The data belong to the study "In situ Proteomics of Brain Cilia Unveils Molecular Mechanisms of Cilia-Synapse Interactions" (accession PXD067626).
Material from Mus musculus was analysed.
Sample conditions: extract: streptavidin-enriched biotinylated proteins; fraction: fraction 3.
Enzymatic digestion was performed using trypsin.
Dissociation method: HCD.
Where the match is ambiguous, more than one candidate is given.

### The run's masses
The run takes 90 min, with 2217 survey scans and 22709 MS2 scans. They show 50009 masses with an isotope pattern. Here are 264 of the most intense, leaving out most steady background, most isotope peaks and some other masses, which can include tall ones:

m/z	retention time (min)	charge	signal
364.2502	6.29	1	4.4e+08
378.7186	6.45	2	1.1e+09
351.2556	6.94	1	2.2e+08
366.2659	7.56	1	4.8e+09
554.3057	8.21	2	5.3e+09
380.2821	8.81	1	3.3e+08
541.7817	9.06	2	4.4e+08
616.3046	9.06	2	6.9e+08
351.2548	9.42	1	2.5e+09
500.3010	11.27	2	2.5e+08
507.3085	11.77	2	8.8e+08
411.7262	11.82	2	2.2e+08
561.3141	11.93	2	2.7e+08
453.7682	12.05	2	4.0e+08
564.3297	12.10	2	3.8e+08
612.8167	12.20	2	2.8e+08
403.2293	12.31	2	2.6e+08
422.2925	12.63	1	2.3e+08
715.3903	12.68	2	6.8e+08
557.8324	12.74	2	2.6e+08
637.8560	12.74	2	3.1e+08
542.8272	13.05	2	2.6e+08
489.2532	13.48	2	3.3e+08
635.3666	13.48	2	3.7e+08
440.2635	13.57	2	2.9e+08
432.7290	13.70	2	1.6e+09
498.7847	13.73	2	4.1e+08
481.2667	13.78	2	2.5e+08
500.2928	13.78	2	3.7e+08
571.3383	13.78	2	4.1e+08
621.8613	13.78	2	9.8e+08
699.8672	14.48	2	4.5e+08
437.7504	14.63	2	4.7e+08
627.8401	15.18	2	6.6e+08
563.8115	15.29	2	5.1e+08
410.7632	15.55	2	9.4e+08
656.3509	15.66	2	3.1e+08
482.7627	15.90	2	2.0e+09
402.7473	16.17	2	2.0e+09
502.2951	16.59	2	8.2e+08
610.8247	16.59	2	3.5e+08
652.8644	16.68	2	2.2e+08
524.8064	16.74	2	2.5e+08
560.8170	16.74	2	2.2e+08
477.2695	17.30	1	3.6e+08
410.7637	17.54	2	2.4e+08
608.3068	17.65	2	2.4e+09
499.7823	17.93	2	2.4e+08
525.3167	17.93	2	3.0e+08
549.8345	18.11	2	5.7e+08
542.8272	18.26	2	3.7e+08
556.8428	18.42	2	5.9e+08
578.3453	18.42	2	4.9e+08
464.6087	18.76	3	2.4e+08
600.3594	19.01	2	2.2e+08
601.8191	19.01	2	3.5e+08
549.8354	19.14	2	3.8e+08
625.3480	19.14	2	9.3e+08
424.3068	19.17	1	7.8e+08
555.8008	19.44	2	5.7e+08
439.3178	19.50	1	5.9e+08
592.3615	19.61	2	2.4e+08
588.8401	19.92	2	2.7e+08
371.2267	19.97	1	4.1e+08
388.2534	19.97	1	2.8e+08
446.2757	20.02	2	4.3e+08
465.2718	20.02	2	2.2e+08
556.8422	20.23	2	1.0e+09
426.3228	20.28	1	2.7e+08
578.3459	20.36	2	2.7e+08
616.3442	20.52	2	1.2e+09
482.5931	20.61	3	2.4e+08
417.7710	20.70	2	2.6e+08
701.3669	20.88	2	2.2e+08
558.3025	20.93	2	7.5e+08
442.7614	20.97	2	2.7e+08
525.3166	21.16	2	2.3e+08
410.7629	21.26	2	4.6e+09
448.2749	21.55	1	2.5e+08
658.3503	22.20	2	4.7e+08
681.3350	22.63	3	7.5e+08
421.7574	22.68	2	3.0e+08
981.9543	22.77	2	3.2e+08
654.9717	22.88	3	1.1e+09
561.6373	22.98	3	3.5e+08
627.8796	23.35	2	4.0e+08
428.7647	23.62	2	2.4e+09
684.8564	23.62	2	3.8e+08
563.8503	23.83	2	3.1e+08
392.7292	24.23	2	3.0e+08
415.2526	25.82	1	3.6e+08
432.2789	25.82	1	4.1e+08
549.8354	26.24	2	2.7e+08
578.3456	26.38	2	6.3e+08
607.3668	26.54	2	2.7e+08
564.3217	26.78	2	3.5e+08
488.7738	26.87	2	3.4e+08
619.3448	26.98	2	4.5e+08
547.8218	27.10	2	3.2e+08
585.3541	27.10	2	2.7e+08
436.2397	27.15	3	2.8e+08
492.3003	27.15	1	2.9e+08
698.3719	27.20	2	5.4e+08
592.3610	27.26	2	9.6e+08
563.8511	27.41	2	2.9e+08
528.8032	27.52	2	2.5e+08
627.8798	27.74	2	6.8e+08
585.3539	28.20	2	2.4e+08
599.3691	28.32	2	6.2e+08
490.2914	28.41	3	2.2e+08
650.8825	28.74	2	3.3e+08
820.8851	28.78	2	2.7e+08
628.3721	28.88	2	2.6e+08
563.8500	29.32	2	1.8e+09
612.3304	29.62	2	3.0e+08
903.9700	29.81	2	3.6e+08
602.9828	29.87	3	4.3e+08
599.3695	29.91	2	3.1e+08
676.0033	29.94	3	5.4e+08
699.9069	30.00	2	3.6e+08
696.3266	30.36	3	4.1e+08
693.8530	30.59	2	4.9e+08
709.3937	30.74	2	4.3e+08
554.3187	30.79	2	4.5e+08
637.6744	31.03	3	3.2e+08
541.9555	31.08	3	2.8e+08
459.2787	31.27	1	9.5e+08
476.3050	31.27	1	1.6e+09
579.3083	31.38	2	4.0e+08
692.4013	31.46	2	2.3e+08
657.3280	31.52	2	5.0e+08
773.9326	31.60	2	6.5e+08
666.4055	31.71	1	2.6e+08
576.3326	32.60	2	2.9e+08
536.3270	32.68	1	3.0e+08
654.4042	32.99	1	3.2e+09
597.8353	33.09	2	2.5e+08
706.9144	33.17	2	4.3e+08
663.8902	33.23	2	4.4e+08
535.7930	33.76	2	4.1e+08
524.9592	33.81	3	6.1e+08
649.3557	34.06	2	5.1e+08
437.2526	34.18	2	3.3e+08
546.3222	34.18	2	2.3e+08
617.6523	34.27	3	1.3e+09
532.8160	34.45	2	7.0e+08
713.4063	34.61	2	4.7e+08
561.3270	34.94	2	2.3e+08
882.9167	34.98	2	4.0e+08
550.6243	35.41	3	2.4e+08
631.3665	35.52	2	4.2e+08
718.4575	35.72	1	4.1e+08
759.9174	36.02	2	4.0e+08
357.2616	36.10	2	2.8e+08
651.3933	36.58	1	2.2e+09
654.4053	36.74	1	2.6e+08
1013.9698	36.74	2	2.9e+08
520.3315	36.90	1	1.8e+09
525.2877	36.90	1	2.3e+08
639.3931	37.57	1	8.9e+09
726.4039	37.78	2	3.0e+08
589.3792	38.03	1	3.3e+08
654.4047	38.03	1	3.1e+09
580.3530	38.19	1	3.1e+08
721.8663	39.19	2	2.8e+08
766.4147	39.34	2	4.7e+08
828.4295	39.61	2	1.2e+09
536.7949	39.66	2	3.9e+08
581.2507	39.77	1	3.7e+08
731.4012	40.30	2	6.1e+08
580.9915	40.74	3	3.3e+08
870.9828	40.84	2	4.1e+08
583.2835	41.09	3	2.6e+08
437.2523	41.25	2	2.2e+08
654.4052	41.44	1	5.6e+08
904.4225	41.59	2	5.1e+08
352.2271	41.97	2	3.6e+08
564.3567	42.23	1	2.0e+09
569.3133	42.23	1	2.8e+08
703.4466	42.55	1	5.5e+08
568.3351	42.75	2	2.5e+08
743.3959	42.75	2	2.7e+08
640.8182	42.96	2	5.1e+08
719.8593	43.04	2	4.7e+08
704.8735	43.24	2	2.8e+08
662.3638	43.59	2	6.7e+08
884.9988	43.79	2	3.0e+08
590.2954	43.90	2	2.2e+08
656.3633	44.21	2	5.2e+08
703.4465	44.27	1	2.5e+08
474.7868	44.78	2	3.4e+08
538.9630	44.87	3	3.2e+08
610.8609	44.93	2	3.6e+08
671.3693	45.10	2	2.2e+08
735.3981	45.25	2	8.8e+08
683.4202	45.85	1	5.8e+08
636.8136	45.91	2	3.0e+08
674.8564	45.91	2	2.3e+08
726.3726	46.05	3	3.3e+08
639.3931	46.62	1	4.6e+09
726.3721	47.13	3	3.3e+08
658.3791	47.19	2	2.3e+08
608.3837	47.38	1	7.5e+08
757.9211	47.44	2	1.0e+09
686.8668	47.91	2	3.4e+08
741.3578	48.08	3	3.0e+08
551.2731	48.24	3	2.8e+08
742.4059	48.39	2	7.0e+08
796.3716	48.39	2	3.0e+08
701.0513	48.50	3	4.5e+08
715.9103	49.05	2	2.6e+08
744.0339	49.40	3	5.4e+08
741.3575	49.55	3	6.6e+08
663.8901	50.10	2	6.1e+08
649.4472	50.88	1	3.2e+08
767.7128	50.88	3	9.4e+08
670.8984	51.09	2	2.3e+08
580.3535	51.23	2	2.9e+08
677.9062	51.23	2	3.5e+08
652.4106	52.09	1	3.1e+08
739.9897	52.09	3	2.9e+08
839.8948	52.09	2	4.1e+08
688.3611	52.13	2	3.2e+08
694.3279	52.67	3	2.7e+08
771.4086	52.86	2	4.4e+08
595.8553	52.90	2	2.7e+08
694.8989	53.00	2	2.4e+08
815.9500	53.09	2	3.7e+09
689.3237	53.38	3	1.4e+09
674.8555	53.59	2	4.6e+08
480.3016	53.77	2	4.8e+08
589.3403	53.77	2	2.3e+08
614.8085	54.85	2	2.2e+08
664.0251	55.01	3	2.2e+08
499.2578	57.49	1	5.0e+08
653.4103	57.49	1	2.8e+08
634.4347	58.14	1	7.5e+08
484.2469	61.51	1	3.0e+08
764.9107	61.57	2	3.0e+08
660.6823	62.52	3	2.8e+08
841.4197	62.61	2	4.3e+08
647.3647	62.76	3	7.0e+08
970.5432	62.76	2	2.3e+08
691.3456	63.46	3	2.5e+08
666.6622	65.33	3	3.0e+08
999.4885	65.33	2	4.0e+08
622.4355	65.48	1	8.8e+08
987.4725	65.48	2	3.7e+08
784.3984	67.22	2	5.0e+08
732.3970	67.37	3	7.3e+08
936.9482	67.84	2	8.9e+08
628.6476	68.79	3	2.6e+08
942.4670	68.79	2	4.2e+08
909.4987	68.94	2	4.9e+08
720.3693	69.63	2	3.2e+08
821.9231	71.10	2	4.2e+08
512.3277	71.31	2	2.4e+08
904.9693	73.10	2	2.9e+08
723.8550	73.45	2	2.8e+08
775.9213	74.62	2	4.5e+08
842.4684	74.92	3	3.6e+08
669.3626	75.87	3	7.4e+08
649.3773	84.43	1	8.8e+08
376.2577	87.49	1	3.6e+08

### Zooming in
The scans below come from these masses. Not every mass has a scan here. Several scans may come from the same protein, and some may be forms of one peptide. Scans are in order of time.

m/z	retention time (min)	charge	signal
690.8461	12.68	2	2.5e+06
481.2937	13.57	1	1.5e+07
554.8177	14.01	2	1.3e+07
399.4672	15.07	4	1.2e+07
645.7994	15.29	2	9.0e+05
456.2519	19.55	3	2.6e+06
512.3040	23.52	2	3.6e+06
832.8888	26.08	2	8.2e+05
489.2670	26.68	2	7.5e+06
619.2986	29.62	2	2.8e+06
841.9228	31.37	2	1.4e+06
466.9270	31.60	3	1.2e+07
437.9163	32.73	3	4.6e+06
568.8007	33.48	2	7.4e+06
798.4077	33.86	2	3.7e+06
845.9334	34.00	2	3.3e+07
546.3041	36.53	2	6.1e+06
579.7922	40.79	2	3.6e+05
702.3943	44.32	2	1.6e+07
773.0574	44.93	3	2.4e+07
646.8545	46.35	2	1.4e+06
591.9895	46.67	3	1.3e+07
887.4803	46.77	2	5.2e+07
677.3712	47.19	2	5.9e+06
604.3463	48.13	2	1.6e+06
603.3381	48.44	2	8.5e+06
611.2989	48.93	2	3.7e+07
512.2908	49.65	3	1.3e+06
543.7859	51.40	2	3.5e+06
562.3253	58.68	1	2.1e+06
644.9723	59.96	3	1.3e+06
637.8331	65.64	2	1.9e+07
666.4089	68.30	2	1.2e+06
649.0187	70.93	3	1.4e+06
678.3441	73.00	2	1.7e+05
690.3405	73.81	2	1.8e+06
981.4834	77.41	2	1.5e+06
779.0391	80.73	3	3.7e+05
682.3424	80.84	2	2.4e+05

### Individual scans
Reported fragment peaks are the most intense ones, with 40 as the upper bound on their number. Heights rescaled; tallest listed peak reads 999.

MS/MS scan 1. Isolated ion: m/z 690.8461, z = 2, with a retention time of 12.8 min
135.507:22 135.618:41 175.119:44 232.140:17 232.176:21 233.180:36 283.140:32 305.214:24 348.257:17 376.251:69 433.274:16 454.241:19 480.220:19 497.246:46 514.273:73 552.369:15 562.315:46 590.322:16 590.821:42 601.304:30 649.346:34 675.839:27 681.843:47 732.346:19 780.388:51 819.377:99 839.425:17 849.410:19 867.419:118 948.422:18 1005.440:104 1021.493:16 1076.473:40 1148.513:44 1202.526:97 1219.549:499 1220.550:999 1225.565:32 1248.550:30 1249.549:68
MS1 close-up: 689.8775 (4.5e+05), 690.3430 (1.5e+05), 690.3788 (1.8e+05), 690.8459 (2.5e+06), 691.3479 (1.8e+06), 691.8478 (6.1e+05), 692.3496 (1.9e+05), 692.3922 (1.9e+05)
Sequence: (tmtpro)-AGESMSPGQGR - 99%
Protein: Ryanodine receptor 2 (Ryr2, E9Q401)
Peak labels:
mz,ion
867.419,b6
1005.440,y10
819.377,y8
514.273,y5
376.251,b1
780.388,b5
681.843,prec-H2O 2+
497.246,y5-NH3
562.315,b3
175.119,y1
649.346,b4
283.140,internal PGQ
601.304,y6
305.214,whole tag
732.346,y7
849.410,b6-H2O
948.422,y9
232.140,y2
839.425,a6
348.257,a1
1021.493,b8
433.274,b2

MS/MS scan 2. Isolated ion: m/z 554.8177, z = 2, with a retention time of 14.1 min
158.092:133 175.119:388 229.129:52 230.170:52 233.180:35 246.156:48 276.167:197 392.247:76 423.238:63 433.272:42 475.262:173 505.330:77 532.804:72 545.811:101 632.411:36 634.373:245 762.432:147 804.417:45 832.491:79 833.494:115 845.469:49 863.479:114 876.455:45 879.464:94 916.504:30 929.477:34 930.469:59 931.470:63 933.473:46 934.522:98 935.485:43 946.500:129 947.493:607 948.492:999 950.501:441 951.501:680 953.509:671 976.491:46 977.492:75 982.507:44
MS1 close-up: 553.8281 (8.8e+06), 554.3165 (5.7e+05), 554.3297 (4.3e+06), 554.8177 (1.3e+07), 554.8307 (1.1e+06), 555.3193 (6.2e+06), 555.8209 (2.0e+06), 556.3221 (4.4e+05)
Sequence: (tmtpro)-SLEQTAR - 99%
Protein: Translin (Tsn, Q62348)
Peak labels:
mz,ion
175.119,y1
634.373,b3
475.262,y4
762.432,b4
158.092,y1-NH3
863.479,b5
545.811,prec-H2O 2+
934.522,b6
505.330,b2
392.247,b1
229.129,y2-NH3
845.469,b5-H2O
246.156,y2
916.504,b6-H2O

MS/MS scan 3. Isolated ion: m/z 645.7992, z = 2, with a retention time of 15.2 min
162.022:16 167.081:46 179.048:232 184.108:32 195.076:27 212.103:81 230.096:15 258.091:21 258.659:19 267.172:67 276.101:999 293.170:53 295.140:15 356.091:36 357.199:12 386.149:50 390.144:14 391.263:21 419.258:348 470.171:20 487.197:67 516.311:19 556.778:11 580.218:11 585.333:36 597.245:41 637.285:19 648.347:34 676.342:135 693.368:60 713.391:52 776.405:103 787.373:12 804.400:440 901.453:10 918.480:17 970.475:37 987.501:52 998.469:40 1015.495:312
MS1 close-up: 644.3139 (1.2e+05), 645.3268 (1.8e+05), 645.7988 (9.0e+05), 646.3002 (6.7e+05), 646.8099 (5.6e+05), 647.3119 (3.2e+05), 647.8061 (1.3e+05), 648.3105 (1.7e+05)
Sequence: (tmtpro)-NPC(cam)QPNPC(cam) - 99%
Protein: Agrin (Agrn, A2ASQ1)
Peak labels:
mz,ion
276.101,y2
804.400,b4
419.258,b1
1015.495,b6
179.048,y1
676.342,b3
776.405,a4
212.103,internal PN
487.197,y4
987.501,a6
386.149,internal PC(cam)Q
597.245,internal PC(cam)QPN
998.469,b6-NH3
648.347,a3
184.108,internal PN-CO
391.263,a1
258.091,y2-H2O
470.171,y4-NH3
637.285,prec-NH3 2+
516.311,b2
390.144,y3
787.373,b4-NH3
901.453,b5

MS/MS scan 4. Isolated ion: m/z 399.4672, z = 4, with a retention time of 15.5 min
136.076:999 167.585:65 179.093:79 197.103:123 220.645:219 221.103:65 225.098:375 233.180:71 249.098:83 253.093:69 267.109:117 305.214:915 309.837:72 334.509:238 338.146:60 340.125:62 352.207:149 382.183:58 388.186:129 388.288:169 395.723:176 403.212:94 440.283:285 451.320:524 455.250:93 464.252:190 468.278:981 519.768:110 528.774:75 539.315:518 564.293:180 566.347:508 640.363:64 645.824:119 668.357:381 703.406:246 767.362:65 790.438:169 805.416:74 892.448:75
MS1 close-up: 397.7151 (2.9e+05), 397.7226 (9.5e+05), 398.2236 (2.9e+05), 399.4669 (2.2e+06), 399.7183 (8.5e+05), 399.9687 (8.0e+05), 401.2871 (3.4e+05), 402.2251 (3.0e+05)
Sequence: (tmtpro)-YAEHSHDK(tmtpro) - 99%
Protein: Ryanodine receptor 2 (Ryr2, E9Q401) (or a close relative)
Peak labels:
mz,ion
136.076,immonium Y
468.278,b1
305.214,whole tag
451.320,y1
539.315,b2
566.347,y2
668.357,b3
225.098,internal HS
440.283,a1
703.406,y3
464.252,y5 2+
564.293,y7 2+
395.723,y4 2+
790.438,y4
352.207,y3 2+
197.103,internal HS-CO
267.109,internal EH
519.768,y6-H2O 2+
403.212,b4 2+
455.250,y5-H2O 2+
249.098,internal EH-H2O
892.448,b5
528.774,y6 2+
805.416,b4
309.837,y5 3+
253.093,internal HD
640.363,a3
340.125,internal SHD
338.146,internal AEH
382.183,b7 3+

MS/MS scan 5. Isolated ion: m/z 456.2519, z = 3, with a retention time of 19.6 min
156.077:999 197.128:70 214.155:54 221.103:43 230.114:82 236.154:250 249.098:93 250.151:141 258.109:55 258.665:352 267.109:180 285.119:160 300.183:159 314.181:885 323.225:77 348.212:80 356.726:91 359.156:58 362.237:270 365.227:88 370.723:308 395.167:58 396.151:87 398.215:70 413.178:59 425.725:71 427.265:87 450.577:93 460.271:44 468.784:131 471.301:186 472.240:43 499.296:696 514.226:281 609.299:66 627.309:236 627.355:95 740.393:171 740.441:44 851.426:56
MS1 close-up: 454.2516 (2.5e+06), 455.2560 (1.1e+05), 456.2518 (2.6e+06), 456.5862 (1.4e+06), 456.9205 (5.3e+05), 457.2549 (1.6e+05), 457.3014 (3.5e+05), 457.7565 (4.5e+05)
Sequence: (tmtpro)-GHQLLTQEH - 99%
Protein: Agrin (Agrn, A2ASQ1)
Peak labels:
mz,ion
156.077,y1
314.181,b3 2+
499.296,b2
370.723,b4 2+
514.226,y4
362.237,b1
627.309,y5
471.301,a2
267.109,y2-H2O
740.393,y6
285.119,y2
250.151,b2 2+
468.784,b6-H2O 2+
627.355,b3
450.577,prec-NH3 3+
427.265,b5 2+
396.151,y3-NH3
230.114,internal TQ
425.725,y7-H2O 2+
609.299,y5-H2O
413.178,y3
359.156,internal TQE
395.167,y3-H2O
851.426,y7-NH3
258.109,internal QE
740.441,b4
472.240,internal LTQE

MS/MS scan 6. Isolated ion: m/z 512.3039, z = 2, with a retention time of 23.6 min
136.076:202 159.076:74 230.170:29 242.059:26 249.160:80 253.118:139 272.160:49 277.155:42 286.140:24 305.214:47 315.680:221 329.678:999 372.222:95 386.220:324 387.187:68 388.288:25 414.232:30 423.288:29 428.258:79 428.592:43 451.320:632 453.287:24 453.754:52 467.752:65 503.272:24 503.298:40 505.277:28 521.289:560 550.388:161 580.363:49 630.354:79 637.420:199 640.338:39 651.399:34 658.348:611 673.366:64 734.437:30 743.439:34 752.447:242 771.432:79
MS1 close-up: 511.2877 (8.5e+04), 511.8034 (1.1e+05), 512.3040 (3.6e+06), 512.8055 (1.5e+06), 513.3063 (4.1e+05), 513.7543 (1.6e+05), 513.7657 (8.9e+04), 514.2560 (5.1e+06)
Sequence: TGLDSVK(tmtpro) - 98%
Protein: Ryanodine receptor 2 (Ryr2, E9Q401)
Peak labels:
mz,ion
451.320,y1
752.447,y4
637.420,y3
550.388,y2
159.076,b2
387.187,b4
272.160,b3
305.214,whole tag
503.298,prec-H2O 2+
734.437,y4-H2O
286.140,internal GLD

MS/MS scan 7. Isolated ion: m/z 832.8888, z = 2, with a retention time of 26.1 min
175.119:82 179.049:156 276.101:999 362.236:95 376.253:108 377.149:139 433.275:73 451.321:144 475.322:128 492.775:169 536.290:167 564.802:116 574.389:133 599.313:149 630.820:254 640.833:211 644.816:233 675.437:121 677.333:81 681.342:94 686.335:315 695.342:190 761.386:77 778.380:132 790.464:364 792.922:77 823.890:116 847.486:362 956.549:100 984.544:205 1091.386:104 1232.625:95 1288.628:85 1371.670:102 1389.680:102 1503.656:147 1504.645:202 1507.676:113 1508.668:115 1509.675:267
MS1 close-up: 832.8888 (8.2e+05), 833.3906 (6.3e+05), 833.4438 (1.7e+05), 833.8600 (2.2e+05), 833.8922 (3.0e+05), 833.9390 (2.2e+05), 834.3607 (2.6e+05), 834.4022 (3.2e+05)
Sequence: (tmtpro)-GIVTDGHSGC(cam)TPC(cam) - 99%
Protein: Agrin (Agrn, A2ASQ1)
Peak labels:
mz,ion
276.101,y2
790.464,b5
847.486,b6
686.335,b11-H2O 2+
644.816,b10 2+
984.544,b7
695.342,b11 2+
492.775,b7 2+
536.290,b8 2+
179.049,y1
377.149,y3
574.389,b3
475.322,b2
675.437,b4
823.890,prec-H2O 2+
564.802,b9 2+
1091.386,y10
1389.680,b11
1371.670,b11-H2O
956.549,a7
362.236,b1
1288.628,b10

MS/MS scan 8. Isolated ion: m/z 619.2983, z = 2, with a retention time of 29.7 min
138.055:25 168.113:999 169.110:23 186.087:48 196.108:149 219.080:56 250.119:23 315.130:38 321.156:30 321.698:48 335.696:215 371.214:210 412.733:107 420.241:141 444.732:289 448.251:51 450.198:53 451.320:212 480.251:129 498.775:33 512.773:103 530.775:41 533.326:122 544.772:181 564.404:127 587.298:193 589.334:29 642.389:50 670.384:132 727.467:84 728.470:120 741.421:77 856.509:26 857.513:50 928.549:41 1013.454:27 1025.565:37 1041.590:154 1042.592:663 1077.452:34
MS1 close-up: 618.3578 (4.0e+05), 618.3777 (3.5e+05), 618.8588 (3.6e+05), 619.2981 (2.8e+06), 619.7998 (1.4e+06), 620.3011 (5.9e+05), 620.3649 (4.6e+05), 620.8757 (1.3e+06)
Sequence: (tmtpro)-DLHAM(ox)AEM - 99%
Protein: Ryanodine receptor 2 (Ryr2, E9Q401)
Peak labels:
mz,ion
444.732,b5 2+
371.214,b4 2+
587.298,prec-CH4SO 2+
544.772,b7 2+
420.241,b1
670.384,b3
480.251,b6 2+
533.326,b2
741.421,b4
642.389,a3

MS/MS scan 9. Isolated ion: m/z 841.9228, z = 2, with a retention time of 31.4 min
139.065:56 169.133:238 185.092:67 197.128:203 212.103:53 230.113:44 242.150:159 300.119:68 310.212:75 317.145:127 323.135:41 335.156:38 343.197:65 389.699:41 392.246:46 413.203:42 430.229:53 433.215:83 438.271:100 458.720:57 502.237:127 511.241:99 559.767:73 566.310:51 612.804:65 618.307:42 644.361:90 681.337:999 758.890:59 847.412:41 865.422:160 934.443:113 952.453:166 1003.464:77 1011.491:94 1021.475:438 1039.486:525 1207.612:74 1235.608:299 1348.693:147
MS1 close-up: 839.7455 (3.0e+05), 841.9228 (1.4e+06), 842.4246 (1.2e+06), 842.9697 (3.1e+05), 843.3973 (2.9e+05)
Sequence: (tmtpro)-SSSDPSSSPVLQTS - 99%
Protein: Importin-4 (Ipo4, Q8VI75)
Peak labels:
mz,ion
681.337,b4
1039.486,b8
1021.475,b8-H2O
1235.608,b10
169.133,internal PV-CO
197.128,internal PV
952.453,b7
865.422,b6
242.150,internal LQ
1348.693,b11
317.145,y3-H2O
934.443,b7-H2O
438.271,internal PVLQ
1011.491,a8
644.361,y6
310.212,internal PVL
1207.612,a10
300.119,internal SDP
185.092,internal PS
343.197,internal LQT
212.103,internal QT-H2O
430.229,y4-H2O
566.310,b3
392.246,b1
230.113,internal QT
847.412,b6-H2O
335.156,y3

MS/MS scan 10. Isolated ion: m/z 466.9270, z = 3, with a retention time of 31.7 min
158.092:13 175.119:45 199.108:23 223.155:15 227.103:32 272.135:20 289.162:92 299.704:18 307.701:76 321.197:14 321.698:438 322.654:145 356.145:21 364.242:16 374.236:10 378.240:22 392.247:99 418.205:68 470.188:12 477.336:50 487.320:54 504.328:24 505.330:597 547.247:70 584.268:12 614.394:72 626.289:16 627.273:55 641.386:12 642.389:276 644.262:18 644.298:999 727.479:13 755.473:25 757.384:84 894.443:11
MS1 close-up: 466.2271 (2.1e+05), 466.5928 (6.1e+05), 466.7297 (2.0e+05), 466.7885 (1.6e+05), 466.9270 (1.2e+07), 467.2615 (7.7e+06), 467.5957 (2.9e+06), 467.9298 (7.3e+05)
Sequence: (tmtpro)-SLHIPEENR - 99%
Protein: Ryanodine receptor 2 (Ryr2, E9Q401)
Peak labels:
mz,ion
644.298,y5
505.330,b2
321.698,b3 2+
642.389,b3
322.654,y5 2+
392.247,b1
289.162,y2
757.384,y6
614.394,a3
547.247,y4
418.205,y3
627.273,y5-NH3
487.320,b2-H2O
477.336,a2
175.119,y1
227.103,internal PE
755.473,b4
199.108,internal PE-CO
378.240,b4 2+
356.145,internal PEE
272.135,y2-NH3
626.289,y5-H2O
727.479,a4
158.092,y1-NH3
470.188,internal PEEN
894.443,y7

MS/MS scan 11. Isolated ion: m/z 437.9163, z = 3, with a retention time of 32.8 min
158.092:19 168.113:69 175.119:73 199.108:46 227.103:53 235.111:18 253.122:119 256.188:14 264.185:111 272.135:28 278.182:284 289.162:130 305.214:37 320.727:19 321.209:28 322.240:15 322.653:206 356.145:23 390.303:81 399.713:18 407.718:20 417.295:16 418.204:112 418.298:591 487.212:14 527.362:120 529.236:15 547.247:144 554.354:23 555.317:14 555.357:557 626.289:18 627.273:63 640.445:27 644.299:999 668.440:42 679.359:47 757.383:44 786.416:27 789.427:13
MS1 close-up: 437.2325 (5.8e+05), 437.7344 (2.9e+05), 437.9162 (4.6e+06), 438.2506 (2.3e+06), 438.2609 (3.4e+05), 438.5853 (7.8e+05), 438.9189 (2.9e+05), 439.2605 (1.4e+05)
Compared with scan 10, this peptide measures about 87.03 Da lighter. The peaks in common include scan 10's y1, y2, y3, y4, y5, y5 2+ and y6. Shifted by that mass, divided by the ion's charge: that scan's b2 to 418.298 (b1 here), b3 to 555.357 (b2 here), b3 2+ to 278.182 (b2 2+ here), b4 to 668.440 (b3 here).
Sequence: (tmtpro)-LHIPEENR - 99%
Protein: Ryanodine receptor 2 (Ryr2, E9Q401) (or a close relative)
Peak labels:
mz,ion
644.299,y5
418.298,b1
555.357,b2
278.182,b2 2+
322.653,y5 2+
547.247,y4
289.162,y2
527.362,a2
418.204,y3
390.303,a1
175.119,y1
627.273,y5-NH3
227.103,internal PE
199.108,internal PE-CO
757.383,y6
668.440,b3
305.214,whole tag
272.135,y2-NH3
640.445,a3
356.145,internal PEE
158.092,y1-NH3
626.289,y5-H2O
529.236,y4-H2O

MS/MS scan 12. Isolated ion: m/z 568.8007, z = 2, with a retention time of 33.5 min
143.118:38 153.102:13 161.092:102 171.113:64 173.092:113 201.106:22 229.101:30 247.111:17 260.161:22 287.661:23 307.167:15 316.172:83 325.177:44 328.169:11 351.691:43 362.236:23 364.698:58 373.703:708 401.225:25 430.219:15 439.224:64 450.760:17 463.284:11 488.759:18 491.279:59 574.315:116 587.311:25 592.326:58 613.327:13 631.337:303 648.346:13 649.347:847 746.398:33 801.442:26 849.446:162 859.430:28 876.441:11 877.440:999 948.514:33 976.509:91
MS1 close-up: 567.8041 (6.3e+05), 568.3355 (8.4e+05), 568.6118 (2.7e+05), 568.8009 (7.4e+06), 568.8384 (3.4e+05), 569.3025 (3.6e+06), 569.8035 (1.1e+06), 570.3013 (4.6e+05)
Sequence: (tmtpro)-GETGPMVAA - 99%
Protein: Ryanodine receptor 2 (Ryr2, E9Q401)
Peak labels:
mz,ion
877.440,b6
649.347,b4
631.337,b4-H2O
849.446,a6
574.315,b3-H2O
161.092,y2
976.509,b7
171.113,internal VA
491.279,b2
592.326,b3
143.118,internal VA-CO
948.514,a7
746.398,b5
229.101,internal PM
859.430,b6-H2O
362.236,b1
260.161,y3
201.106,internal PM-CO
463.284,a2
328.169,internal PMV

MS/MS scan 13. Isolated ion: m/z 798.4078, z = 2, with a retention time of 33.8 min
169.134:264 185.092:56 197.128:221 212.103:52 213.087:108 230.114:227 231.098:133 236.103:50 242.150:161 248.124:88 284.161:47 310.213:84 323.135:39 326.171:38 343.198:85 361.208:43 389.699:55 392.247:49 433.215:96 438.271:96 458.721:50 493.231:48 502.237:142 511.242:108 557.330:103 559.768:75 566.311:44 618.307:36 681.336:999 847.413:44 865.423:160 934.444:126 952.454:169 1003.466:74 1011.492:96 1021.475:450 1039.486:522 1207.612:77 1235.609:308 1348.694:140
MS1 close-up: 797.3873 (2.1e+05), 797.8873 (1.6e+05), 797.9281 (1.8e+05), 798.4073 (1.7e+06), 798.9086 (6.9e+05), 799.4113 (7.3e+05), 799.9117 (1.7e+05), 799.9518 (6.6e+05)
Against scan 9, the neutral mass is about 87.03 Da lighter. Shared peaks include scan 9's b1, b3, b4, b6, b7, b8, b10 and b11. Shifted by that mass: scan 9's y3 to 248.124 (y2 here), y6 to 557.330 (y5 here).
Sequence: (tmtpro)-SSSDPSSSPVLQT - 99%
Protein: Importin-4 (Ipo4, Q8VI75)
Peak labels:
mz,ion
681.336,b4
1039.486,b8
1021.475,b8-H2O
1235.609,b10
169.134,internal PV-CO
230.114,y2-H2O
197.128,internal PV
952.454,b7
242.150,internal LQ
865.423,b6
1348.694,b11
231.098,y2-NH3
934.444,b7-H2O
213.087,internal DP
557.330,y5
438.271,internal PVLQ
1011.492,a8
248.124,y2
343.198,y3-H2O
310.213,internal PVL
1207.612,a10
185.092,internal PS
392.247,b1
284.161,internal SPV
847.413,b6-H2O
566.311,b3
361.208,y3

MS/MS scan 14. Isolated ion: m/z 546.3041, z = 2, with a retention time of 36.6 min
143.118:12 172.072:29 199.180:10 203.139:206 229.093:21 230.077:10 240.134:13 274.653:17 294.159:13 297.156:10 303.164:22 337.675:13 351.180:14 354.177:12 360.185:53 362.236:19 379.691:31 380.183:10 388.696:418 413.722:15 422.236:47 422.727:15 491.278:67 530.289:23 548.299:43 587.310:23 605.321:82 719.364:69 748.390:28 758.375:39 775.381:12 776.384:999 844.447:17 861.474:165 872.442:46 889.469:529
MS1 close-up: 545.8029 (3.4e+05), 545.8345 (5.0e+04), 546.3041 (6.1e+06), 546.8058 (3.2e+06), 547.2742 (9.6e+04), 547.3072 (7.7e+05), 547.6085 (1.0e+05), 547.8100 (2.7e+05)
Sequence: (tmtpro)-GEGGNGLLA - 99%
Protein: Ryanodine receptor 2 (Ryr2, E9Q401) (or a close relative)
Peak labels:
mz,ion
776.384,b6
889.469,b7
203.139,y2
861.474,a7
605.321,b4
719.364,b5
491.278,b2
872.442,b7-NH3
548.299,b3
758.375,b6-H2O
172.072,internal GN
748.390,a6
530.289,b3-H2O
587.310,b4-H2O
229.093,internal GGN
362.236,b1

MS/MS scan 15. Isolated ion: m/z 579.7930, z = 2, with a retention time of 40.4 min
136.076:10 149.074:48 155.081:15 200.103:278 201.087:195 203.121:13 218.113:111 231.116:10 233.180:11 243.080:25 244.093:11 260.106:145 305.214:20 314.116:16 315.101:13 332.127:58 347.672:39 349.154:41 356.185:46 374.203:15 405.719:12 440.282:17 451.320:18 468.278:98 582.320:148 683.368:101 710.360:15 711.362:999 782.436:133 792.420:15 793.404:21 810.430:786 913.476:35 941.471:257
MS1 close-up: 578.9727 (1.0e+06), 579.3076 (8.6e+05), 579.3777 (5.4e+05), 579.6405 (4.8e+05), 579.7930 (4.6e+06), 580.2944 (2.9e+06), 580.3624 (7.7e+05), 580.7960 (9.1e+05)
Sequence: (tmtpro)-YNEVMQA - 98%
Protein: Ryanodine receptor 2 (Ryr2, E9Q401)
Peak labels:
mz,ion
711.362,b3
810.430,b4
200.103,y2-H2O
941.471,b5
201.087,y2-NH3
582.320,b2
260.106,internal MQ
782.436,a4
218.113,y2
683.368,a3
468.278,b1
332.127,y3-NH3
349.154,y3
913.476,a5
793.404,b4-NH3
305.214,whole tag
440.282,a1
792.420,b4-H2O
203.121,internal VM-CO
244.093,internal NE
136.076,immonium Y
231.116,internal VM

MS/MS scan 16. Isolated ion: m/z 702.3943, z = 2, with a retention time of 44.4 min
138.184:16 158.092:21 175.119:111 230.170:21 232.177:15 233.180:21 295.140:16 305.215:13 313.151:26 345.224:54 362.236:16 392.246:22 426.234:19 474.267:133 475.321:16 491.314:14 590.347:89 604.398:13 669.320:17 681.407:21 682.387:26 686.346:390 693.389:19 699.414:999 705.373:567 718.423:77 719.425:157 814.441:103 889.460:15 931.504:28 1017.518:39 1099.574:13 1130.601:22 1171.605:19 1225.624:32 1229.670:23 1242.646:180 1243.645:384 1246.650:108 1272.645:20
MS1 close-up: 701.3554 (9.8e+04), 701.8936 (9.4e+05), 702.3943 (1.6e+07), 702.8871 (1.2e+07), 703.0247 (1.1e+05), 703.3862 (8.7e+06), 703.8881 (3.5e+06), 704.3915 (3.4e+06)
Sequence: (tmtpro)-GLDDPSQIVR - 99%
Protein: Importin-4 (Ipo4, Q8VI75)
Peak labels:
mz,ion
699.414,y6
705.373,b4
175.119,y1
814.441,y7
590.347,b3
1017.518,b7
313.151,internal PSQ
682.387,y6-NH3
1229.670,b9
1130.601,b8
681.407,y6-H2O
158.092,y1-NH3
426.234,internal PSQI
693.389,prec-H2O 2+
475.321,b2
362.236,b1
295.140,internal PSQ-H2O
889.460,b6
305.215,whole tag

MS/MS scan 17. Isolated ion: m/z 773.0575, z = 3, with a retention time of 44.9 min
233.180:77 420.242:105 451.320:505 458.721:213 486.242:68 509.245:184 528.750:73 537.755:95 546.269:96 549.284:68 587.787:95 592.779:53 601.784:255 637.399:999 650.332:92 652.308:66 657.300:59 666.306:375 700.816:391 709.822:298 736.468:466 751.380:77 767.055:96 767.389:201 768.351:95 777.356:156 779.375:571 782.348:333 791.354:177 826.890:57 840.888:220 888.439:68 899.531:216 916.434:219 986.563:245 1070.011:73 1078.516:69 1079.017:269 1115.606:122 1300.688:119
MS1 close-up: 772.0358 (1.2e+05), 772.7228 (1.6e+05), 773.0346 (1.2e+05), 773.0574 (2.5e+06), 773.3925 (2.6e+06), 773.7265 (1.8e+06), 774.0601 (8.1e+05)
Sequence: (tmtpro)-DETEHTGQESYVWK(tmtpro) - 99%
Protein: Ryanodine receptor 2 (Ryr2, E9Q401) (or a close relative)
Peak labels:
mz,ion
637.399,y2
779.375,b4
451.320,y1
736.468,y3
700.816,b10-H2O 2+
666.306,b9 2+
782.348,b11-H2O 2+
709.822,b10 2+
601.784,b8 2+
986.563,y5
840.888,b12 2+
916.434,b5
899.531,y4
458.721,b5 2+
767.389,prec-NH3 3+
509.245,b6 2+
791.354,b11 2+
1115.606,y6
1300.688,y8
420.242,b1
767.055,prec-H2O 3+
537.755,b7 2+
650.332,b3
751.380,a4
528.750,b7-H2O 2+
888.439,a5
549.284,b2
657.300,b9-H2O 2+
592.779,b8-H2O 2+

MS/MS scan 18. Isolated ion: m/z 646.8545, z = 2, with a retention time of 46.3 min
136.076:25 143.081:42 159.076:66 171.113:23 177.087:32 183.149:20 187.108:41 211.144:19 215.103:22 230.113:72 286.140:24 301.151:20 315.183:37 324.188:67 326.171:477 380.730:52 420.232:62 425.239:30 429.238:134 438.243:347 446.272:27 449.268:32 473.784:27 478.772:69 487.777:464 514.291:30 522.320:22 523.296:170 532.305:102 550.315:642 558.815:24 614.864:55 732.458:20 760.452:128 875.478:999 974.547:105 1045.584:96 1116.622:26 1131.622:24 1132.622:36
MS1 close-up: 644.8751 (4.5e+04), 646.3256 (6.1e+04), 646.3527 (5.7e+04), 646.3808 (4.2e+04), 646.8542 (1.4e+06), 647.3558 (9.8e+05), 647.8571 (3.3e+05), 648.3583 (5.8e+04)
Sequence: (tmtpro)-GSTPLDVAAAS - 99%
Protein: Ryanodine receptor 2 (Ryr2, E9Q401) (or a close relative)
Peak labels:
mz,ion
875.478,b6
550.315,b3
326.171,internal PLD
760.452,b5
974.547,b7
532.305,b3-H2O
1045.584,b8
230.113,y3-H2O
159.076,y2-H2O
143.081,internal AA
187.108,internal DV-CO
177.087,y2
449.268,b2
425.239,internal PLDV
1116.622,b9
286.140,internal STP
171.113,internal VA
522.320,a3
215.103,internal DV
183.149,internal PL-CO
301.151,y4-H2O
732.458,a5
211.144,internal PL

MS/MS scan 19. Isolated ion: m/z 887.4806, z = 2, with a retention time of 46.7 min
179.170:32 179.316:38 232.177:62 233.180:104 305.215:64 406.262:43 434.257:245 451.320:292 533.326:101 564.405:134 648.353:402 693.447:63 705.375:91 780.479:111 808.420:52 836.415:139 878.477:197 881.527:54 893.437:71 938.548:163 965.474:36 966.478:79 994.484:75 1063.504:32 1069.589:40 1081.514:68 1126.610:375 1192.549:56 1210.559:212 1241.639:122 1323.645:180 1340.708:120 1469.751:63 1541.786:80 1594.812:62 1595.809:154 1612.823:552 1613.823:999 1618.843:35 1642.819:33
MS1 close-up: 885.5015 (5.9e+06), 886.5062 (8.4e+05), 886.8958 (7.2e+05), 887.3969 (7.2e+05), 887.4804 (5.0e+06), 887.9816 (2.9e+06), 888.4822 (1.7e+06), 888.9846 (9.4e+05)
Sequence: (tmtpro)-EVDGMGTSEIK(tmtpro) - 99%
Protein: Ryanodine receptor 2 (Ryr2, E9Q401)
Peak labels:
mz,ion
648.353,b3
1126.610,y8
451.320,y1
434.257,b1
1210.559,b9
878.477,prec-H2O 2+
1323.645,b10
938.548,y6
836.415,b5
564.405,y2
1241.639,y9
1340.708,y10
780.479,y4
533.326,b2
705.375,b4
994.484,b7
893.437,b6
1081.514,b8
305.215,whole tag
693.447,y3
1192.549,b9-H2O
881.527,y5
808.420,a5
406.262,a1
1069.589,y7
1063.504,b8-H2O

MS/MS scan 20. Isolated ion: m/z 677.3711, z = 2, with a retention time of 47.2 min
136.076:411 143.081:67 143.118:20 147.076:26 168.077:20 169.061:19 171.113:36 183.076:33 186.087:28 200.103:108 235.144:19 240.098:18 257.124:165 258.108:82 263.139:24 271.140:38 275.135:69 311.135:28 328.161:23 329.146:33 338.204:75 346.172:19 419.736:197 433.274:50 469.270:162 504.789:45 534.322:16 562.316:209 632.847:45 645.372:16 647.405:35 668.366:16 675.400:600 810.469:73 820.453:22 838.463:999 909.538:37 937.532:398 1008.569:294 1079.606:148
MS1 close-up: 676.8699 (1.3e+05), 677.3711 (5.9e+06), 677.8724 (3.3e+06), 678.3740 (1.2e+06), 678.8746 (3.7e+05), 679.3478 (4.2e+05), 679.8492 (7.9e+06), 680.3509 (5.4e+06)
Sequence: (tmtpro)-QELYVAAQGA - 99%
Protein: Agrin (Agrn, A2ASQ1)
Peak labels:
mz,ion
838.463,b4
675.400,b3
136.076,immonium Y
937.532,b5
1008.569,b6
562.316,b2
257.124,y3-H2O
1079.606,b7
200.103,internal AQ
258.108,y3-NH3
810.469,a4
275.135,y3
143.081,internal AA
433.274,b1
271.140,internal AAQ
909.538,a5
171.113,internal VA
647.405,a3
329.146,y4-NH3
186.087,internal QG
147.076,y2
263.139,internal YV
328.161,y4-H2O
820.453,b4-H2O
143.118,internal VA-CO
346.172,y4
235.144,internal YV-CO
534.322,a2
668.366,prec-H2O 2+

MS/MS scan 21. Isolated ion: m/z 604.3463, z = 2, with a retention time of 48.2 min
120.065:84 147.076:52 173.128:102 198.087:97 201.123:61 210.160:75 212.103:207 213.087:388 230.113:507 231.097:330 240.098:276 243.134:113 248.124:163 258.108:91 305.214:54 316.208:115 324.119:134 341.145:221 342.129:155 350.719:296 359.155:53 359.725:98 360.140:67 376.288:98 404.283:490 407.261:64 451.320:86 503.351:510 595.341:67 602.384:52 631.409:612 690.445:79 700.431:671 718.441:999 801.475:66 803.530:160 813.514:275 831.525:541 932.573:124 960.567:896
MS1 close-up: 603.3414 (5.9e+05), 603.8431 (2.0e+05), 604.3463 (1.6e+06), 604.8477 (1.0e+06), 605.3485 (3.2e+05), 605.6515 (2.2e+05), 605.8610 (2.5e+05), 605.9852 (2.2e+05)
Sequence: (tmtpro)-VVQSLEQT - 99%
Protein: Translin (Tsn, Q62348)
Peak labels:
mz,ion
718.441,b4
960.567,b6
700.431,b4-H2O
631.409,b3
831.525,b5
503.351,b2
230.113,y2-H2O
404.283,b1
231.097,y2-NH3
240.098,internal EQ-H2O
813.514,b5-H2O
248.124,y2
803.530,a5
932.573,a6
243.134,internal LE
173.128,internal SL-CO
376.288,a1
258.108,internal EQ
120.065,y1
690.445,a4
360.140,y3-NH3
595.341,prec-H2O 2+
201.123,internal SL
305.214,whole tag
359.155,y3-H2O

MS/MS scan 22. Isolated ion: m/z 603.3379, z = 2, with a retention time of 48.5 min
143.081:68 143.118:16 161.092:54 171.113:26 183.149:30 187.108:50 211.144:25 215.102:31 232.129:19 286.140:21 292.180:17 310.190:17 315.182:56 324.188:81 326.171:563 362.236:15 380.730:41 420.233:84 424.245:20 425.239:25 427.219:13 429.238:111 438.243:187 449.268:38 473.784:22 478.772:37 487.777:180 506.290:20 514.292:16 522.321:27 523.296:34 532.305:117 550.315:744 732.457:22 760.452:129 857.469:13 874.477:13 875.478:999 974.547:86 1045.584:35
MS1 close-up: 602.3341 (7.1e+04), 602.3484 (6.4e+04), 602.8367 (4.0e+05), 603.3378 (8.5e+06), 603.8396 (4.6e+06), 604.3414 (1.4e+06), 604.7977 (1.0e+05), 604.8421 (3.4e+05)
Relative to scan 18, the neutral mass is about 87.03 Da lighter. The peaks in common include scan 18's b2, b3, b5, b6, b7 and b8.
Sequence: (tmtpro)-GSTPLDVAAA - 99%
Protein: Ryanodine receptor 2 (Ryr2, E9Q401) (or a close relative)
Peak labels:
mz,ion
875.478,b6
550.315,b3
326.171,internal PLD
760.452,b5
532.305,b3-H2O
974.547,b7
143.081,y2-H2O
161.092,y2
187.108,internal DV-CO
449.268,b2
1045.584,b8
215.102,internal DV
183.149,internal PL-CO
522.321,a3
171.113,internal VA
425.239,internal PLDV
211.144,internal PL
732.457,a5
286.140,internal STP
232.129,y3
143.118,internal VA-CO
362.236,b1
857.469,b6-H2O
427.219,internal TPLD

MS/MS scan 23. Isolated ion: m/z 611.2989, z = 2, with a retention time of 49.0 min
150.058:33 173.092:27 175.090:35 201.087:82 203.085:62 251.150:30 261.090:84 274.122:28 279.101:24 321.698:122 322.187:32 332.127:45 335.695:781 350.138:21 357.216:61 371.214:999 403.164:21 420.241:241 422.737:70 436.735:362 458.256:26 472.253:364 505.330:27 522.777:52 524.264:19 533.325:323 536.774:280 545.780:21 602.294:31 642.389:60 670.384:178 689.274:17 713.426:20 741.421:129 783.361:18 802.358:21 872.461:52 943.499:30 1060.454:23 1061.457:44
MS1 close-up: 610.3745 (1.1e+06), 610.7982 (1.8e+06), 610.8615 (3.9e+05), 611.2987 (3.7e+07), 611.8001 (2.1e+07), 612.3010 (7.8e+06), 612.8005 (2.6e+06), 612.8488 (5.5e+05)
Relative to scan 8, this peptide measures about 16.00 Da lighter. Shared peaks include that scan's b1, b2, b3, b4 and b4 2+. Shifted by that mass, divided by the ion's charge: that scan's b5 2+ to 436.735, b6 2+ to 472.253, b7 2+ to 536.774.
Sequence: (tmtpro)-DLHAMAEM - 99%
Protein: Ryanodine receptor 2 (Ryr2, E9Q401)
Peak labels:
mz,ion
371.214,b4 2+
472.253,b6 2+
436.735,b5 2+
533.325,b2
536.774,b7 2+
420.241,b1
670.384,b3
741.421,b4
261.090,y2-H2O
201.087,internal AE
203.085,internal AM
642.389,a3
872.461,b5
332.127,y3-H2O
175.090,internal AM-CO
150.058,y1
322.187,internal LHA
602.294,prec-H2O 2+
943.499,b6
251.150,internal LH
274.122,internal AMA
505.330,a2
173.092,internal AE-CO
279.101,y2
403.164,internal AMAE
802.358,y7
350.138,y3
713.426,a4
689.274,y6

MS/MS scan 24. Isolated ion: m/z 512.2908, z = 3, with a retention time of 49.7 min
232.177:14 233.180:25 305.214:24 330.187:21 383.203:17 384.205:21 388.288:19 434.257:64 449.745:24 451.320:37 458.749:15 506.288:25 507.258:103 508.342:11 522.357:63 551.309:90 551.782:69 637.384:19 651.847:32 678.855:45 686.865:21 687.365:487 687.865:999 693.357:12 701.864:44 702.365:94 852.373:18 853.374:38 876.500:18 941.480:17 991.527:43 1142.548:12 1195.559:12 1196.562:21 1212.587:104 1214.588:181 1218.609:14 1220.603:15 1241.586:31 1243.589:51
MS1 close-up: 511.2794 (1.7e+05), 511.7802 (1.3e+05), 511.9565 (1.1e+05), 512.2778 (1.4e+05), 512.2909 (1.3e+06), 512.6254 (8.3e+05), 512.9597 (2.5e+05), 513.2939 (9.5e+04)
Sequence: (tmtpro)-EISIEDAK(tmtpro) plus a sodium ion in place of a proton (+21.982 Da), site not determined - 40%
Protein: Ryanodine receptor 2 (Ryr2, E9Q401), if the peptide is right
Peak labels:
mz,ion
551.309,y7 2+
434.257,b1
522.357,y2
451.320,y1
506.288,prec-H2O 3+
305.214,whole tag
330.187,y3 2+
876.500,b5

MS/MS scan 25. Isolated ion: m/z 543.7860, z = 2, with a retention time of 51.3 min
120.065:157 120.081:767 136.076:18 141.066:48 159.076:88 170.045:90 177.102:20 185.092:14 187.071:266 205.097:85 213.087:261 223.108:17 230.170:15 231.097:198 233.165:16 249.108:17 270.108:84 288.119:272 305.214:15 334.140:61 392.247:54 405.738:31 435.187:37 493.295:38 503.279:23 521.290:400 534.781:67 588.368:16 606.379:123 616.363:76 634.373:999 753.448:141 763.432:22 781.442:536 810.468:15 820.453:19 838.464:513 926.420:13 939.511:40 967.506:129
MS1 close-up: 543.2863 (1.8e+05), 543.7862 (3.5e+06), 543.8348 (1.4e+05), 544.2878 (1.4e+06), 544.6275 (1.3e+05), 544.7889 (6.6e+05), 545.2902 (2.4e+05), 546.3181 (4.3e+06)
Sequence: (tmtpro)-SELFGET - 99%
Protein: Agrin (Agrn, A2ASQ1)
Peak labels:
mz,ion
634.373,b3
120.081,immonium F
781.442,b4
838.464,b5
521.290,b2
288.119,y3-H2O
187.071,internal GE
231.097,y2-H2O
120.065,y1
753.448,a4
967.506,b6
606.379,a3
159.076,internal GE-CO
205.097,internal FG
616.363,b3-H2O
534.781,prec-H2O 2+
334.140,internal FGE
392.247,b1
939.511,a6
493.295,a2
435.187,y4-H2O
503.279,b2-H2O
763.432,b4-H2O
177.102,internal FG-CO
820.453,b5-H2O
249.108,y2
810.468,a5
305.214,whole tag

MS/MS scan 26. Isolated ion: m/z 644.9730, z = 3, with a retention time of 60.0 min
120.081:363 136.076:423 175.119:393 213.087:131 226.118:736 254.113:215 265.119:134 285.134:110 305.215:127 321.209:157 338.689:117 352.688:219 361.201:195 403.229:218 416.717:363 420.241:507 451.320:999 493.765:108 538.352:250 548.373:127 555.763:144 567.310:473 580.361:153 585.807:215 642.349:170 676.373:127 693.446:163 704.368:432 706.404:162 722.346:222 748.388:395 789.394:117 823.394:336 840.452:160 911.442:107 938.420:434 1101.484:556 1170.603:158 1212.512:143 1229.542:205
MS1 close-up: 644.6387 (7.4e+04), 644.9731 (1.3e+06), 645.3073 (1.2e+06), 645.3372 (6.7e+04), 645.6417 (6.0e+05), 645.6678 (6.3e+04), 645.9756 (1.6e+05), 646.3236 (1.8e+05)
Sequence: (tmtpro)-DFHQYDTGFDLDR - 99%
Protein: Ryanodine receptor 2 (Ryr2, E9Q401)
Peak labels:
mz,ion
1101.484,y9
420.241,b1
567.310,b2
938.420,y8
704.368,b3
136.076,immonium Y
175.119,y1
120.081,immonium F
416.717,b4 2+
823.394,y7
722.346,y6
352.688,b3 2+
403.229,y3
1229.542,y10
555.763,b6 2+
1212.512,y10-NH3
305.215,whole tag
676.373,a3
285.134,internal FH

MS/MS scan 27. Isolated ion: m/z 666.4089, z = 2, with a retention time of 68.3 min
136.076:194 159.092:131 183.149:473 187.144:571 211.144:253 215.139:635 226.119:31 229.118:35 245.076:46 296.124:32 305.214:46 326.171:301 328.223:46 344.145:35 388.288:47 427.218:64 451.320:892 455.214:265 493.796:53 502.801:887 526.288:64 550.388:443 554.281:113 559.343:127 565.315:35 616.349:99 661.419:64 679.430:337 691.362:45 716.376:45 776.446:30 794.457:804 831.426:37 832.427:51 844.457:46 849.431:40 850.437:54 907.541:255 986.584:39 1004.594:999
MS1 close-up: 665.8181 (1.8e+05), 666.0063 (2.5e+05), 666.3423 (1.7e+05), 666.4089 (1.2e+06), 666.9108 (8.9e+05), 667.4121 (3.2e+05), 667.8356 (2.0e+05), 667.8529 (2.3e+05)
Sequence: TLIPLDEVK(tmtpro) - 99%
Protein: Importin-4 (Ipo4, Q8VI75)
Peak labels:
mz,ion
1004.594,y6
451.320,y1
502.801,y6 2+
794.457,y4
215.139,b2
187.144,a2
183.149,internal IP-CO
550.388,y2
679.430,y3
326.171,internal PLD
455.214,internal PLDE
907.541,y5
211.144,internal IP
559.343,y7 2+
554.281,internal PLDEV
661.419,y3-H2O
493.796,y6-H2O 2+
245.076,internal DE
305.214,whole tag
328.223,b3
986.584,y6-H2O
344.145,internal DEV
229.118,internal LD
776.446,y4-H2O

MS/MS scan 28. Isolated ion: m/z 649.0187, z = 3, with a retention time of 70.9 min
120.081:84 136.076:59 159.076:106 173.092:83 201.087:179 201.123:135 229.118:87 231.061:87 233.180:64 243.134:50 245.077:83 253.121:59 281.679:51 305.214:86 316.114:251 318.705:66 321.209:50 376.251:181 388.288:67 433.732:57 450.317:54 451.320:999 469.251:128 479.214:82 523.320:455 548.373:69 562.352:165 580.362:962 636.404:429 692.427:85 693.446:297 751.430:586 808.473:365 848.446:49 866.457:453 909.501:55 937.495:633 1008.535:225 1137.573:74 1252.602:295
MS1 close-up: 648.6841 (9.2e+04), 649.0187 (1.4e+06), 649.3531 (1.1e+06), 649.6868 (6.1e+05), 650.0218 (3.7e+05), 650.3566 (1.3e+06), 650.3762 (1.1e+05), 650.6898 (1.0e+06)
Sequence: (tmtpro)-AFLDN(deam)AAEDLEK(tmtpro) - 99%
Protein: Ryanodine receptor 2 (Ryr2, E9Q401)
Peak labels:
mz,ion
451.320,y1
580.362,y2
937.495,b6
751.430,b4
523.320,b2
866.457,b5
636.404,b3
808.473,y4
693.446,y3
1252.602,b9
316.114,internal AED
1008.535,b7
376.251,b1
201.087,internal AE
562.352,y2-H2O
201.123,internal LD-CO
231.061,internal DN(deam)
229.118,internal LD
305.214,whole tag
120.081,immonium F
245.077,internal ED
173.092,internal AE-CO
1137.573,b8
909.501,a6
281.679,y2-H2O 2+
243.134,internal LE
848.446,b5-H2O

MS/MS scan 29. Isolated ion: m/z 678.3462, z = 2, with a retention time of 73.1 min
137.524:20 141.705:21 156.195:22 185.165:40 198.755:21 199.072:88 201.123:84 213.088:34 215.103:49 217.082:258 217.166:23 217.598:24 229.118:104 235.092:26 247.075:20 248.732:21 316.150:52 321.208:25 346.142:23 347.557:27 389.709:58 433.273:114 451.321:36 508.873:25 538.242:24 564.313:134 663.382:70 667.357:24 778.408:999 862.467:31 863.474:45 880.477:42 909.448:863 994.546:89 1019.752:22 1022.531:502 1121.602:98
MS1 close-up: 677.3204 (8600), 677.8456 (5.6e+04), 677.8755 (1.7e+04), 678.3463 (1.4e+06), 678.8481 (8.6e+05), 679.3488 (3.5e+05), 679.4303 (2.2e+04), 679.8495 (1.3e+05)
Sequence: (tmtpro)-QMVDMLVES - 99%
Protein: Ryanodine receptor 2 (Ryr2, E9Q401) (or a close relative)
Peak labels:
mz,ion
778.408,b4
909.448,b5
1022.531,b6
217.082,y2-H2O
564.313,b2
433.273,b1
229.118,internal VE
1121.602,b7
201.123,internal VE-CO
663.382,b3
316.150,y3-H2O
215.103,internal VD
235.092,y2
346.142,internal MVD
247.075,internal DM

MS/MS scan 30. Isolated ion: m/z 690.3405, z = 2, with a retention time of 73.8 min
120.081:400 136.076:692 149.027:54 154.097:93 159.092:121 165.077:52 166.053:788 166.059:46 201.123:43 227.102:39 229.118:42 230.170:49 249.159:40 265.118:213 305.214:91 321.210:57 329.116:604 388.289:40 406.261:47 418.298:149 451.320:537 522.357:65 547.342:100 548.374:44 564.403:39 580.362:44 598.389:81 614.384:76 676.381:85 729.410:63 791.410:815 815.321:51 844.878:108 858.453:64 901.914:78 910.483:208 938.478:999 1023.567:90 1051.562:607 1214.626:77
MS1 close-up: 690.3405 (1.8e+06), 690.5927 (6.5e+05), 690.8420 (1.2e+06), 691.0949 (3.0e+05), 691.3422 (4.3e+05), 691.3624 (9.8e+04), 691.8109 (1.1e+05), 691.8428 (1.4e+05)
Sequence: (tmtpro)-LEEDFLYM(ox) - 99%
Protein: Ryanodine receptor 2 (Ryr2, E9Q401)
Peak labels:
mz,ion
938.478,b5
791.410,b4
166.053,y1
136.076,immonium Y
1051.562,b6
329.116,y2
120.081,immonium F
265.118,y2-CH4SO
910.483,a5
418.298,b1
547.342,b2
305.214,whole tag
1023.567,a6
676.381,b3
1214.626,b7
815.321,y6-H2O

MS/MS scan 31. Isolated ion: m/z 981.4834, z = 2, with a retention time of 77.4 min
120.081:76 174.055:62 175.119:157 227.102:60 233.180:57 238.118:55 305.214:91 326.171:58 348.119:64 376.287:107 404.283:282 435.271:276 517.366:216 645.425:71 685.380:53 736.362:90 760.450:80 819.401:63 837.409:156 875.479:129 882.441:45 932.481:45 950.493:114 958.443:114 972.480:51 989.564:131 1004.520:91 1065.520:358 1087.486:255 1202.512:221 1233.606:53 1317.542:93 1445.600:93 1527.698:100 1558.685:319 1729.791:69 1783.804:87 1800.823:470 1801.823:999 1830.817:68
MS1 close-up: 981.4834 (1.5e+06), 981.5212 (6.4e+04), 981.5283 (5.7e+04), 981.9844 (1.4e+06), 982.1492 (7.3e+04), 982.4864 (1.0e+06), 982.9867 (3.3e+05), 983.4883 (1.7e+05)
Sequence: (tmtpro)-VLQDDEFTC(cam)DLFR - 99%
Protein: Ryanodine receptor 2 (Ryr2, E9Q401)
Peak labels:
mz,ion
1558.685,y12
404.283,b1
435.271,y3
1087.486,y8
1202.512,y9
517.366,b2
175.119,y1
875.479,b5
958.443,y7
376.287,a1
1527.698,b10
1445.600,y11
1317.542,y10
305.214,whole tag
1004.520,b6
760.450,b4
120.081,immonium F
645.425,b3
972.480,prec-H2O 2+

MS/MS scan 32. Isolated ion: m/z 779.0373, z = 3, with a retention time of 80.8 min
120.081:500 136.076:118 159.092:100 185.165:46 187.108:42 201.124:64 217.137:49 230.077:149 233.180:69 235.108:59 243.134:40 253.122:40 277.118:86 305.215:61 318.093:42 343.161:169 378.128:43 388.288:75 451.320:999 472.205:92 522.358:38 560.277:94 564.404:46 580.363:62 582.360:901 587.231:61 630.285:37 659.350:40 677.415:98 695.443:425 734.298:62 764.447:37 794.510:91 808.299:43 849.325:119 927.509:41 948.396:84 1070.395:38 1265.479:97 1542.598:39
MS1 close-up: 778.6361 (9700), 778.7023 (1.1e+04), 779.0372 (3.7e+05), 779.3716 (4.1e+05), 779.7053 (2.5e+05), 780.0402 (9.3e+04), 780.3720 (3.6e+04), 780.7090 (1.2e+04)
Sequence: NDLEDFDVDSDFEVLMK(tmtpro) - 99%
Protein: Ryanodine receptor 2 (Ryr2, E9Q401)
Peak labels:
mz,ion
451.320,y1
582.360,y2
120.081,immonium F
695.443,y3
343.161,b3
230.077,b2
849.325,b7
1265.479,b11
472.205,b4
794.510,y4
277.118,internal FE
948.396,b8
734.298,b6
305.215,whole tag
587.231,b5
378.128,internal DFD
318.093,internal DSD
243.134,internal LE

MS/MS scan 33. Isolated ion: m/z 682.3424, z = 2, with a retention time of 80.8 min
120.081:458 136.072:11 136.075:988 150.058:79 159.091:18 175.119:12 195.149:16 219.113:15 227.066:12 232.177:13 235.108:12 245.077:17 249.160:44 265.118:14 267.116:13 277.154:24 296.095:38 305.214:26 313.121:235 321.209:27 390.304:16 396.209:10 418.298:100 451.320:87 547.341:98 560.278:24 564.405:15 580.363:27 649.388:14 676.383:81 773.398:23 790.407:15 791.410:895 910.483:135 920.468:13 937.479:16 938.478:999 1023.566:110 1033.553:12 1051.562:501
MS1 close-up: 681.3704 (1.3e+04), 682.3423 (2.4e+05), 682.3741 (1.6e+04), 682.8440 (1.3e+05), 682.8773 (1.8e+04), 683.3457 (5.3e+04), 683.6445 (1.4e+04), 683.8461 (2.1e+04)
Against scan 30, this peptide measures about 16.00 Da lighter. Recurring here: that scan's b1, b2, b3, b4, b5 and b6. Shifted by that mass: scan 30's y1 to 150.058, y2 to 313.121.
Sequence: (tmtpro)-LEEDFLYM - 99%
Protein: Ryanodine receptor 2 (Ryr2, E9Q401)
Peak labels:
mz,ion
938.478,b5
136.075,immonium Y
791.410,b4
1051.562,b6
120.081,immonium F
313.121,y2
910.483,a5
1023.566,a6
418.298,b1
547.341,b2
676.383,b3
150.058,y1
249.160,internal LY-CO
305.214,whole tag
277.154,internal LY
773.398,b4-H2O
245.077,internal ED
390.304,a1
920.468,b5-H2O
227.066,internal ED-H2O
1033.553,b6-H2O

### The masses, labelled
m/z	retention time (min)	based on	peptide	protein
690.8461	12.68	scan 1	(tmtpro)-AGESMSPGQGR	Ryr2
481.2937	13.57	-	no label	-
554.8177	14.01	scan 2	(tmtpro)-SLEQTAR	Tsn
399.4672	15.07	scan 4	(tmtpro)-YAEHSHDK(tmtpro)	Ryr2 (or a close relative)
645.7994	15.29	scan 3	(tmtpro)-NPC(cam)QPNPC(cam)	Agrn
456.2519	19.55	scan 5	(tmtpro)-GHQLLTQEH	Agrn
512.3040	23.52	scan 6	TGLDSVK(tmtpro)	Ryr2
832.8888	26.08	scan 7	(tmtpro)-GIVTDGHSGC(cam)TPC(cam)	Agrn
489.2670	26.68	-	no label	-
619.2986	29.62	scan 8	(tmtpro)-DLHAM(ox)AEM	Ryr2
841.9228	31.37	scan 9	(tmtpro)-SSSDPSSSPVLQTS	Ipo4
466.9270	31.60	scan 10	(tmtpro)-SLHIPEENR	Ryr2
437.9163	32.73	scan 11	(tmtpro)-LHIPEENR	Ryr2 (or a close relative)
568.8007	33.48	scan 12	(tmtpro)-GETGPMVAA	Ryr2
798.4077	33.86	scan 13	(tmtpro)-SSSDPSSSPVLQT	Ipo4
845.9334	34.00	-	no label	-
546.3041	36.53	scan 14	(tmtpro)-GEGGNGLLA	Ryr2 (or a close relative)
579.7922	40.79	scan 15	(tmtpro)-YNEVMQA	Ryr2
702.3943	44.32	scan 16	(tmtpro)-GLDDPSQIVR	Ipo4
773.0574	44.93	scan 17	(tmtpro)-DETEHTGQESYVWK(tmtpro)	Ryr2 (or a close relative)
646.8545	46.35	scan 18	(tmtpro)-GSTPLDVAAAS	Ryr2 (or a close relative)
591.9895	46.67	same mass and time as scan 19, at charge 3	(tmtpro)-EVDGMGTSEIK(tmtpro)	Ryr2
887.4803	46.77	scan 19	(tmtpro)-EVDGMGTSEIK(tmtpro)	Ryr2
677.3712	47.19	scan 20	(tmtpro)-QELYVAAQGA	Agrn
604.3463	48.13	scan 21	(tmtpro)-VVQSLEQT	Tsn
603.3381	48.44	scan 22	(tmtpro)-GSTPLDVAAA	Ryr2 (or a close relative)
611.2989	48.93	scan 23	(tmtpro)-DLHAMAEM	Ryr2
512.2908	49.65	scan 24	(tmtpro)-EISIEDAK(tmtpro) and a sodium ion in place of a proton (+21.982 Da), position not fixed by the fragments (only a guess)	Ryr2, if the peptide is right
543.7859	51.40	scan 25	(tmtpro)-SELFGET	Agrn
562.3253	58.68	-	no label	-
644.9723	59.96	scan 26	(tmtpro)-DFHQYDTGFDLDR	Ryr2
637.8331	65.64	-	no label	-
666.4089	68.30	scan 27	TLIPLDEVK(tmtpro)	Ipo4
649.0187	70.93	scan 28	(tmtpro)-AFLDN(deam)AAEDLEK(tmtpro)	Ryr2
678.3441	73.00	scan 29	(tmtpro)-QMVDMLVES	Ryr2 (or a close relative)
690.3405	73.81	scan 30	(tmtpro)-LEEDFLYM(ox)	Ryr2
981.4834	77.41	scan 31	(tmtpro)-VLQDDEFTC(cam)DLFR	Ryr2
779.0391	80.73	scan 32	NDLEDFDVDSDFEVLMK(tmtpro)	Ryr2
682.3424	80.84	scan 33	(tmtpro)-LEEDFLYM	Ryr2

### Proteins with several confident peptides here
- Scans 1, 4, 6, 8, 10, 11, 12, 14, 15, 17, 18, 19, 22, 23, 26, 28, 29, 30, 31, 32 and 33: 19 peptides of Ryanodine receptor 2 (Ryr2, E9Q401). These scans cover residues 345-355, 1332-1348, 1449-1461, 1490-1500, 1630-1638, 1943-1949, 2235-2245, 2336-2344, 2723-2730, 2835-2842, 3047-3053, 3058-3069, 3681-3688, 3748-3756, 3828-3840, 3997-4005 and 4928-4941 of its 4966 residues. 7 of the peptides could also come from a close relative. Scan 24 may belong here too.
- Scans 2 and 21: 2 peptides of Translin (Tsn, Q62348). These scans cover residues 27-36 of its 228 residues.
- Scans 3, 5, 7, 20 and 25: 5 peptides of Agrin (Agrn, A2ASQ1). These scans cover residues 635-644, 730-742, 1043-1049, 1472-1479 and 1681-1689 of its 1950 residues.
- Scans 9, 13, 16 and 27: 4 peptides of Importin-4 (Ipo4, Q8VI75). These scans cover residues 212-220, 402-411 and 736-749 of its 1082 residues.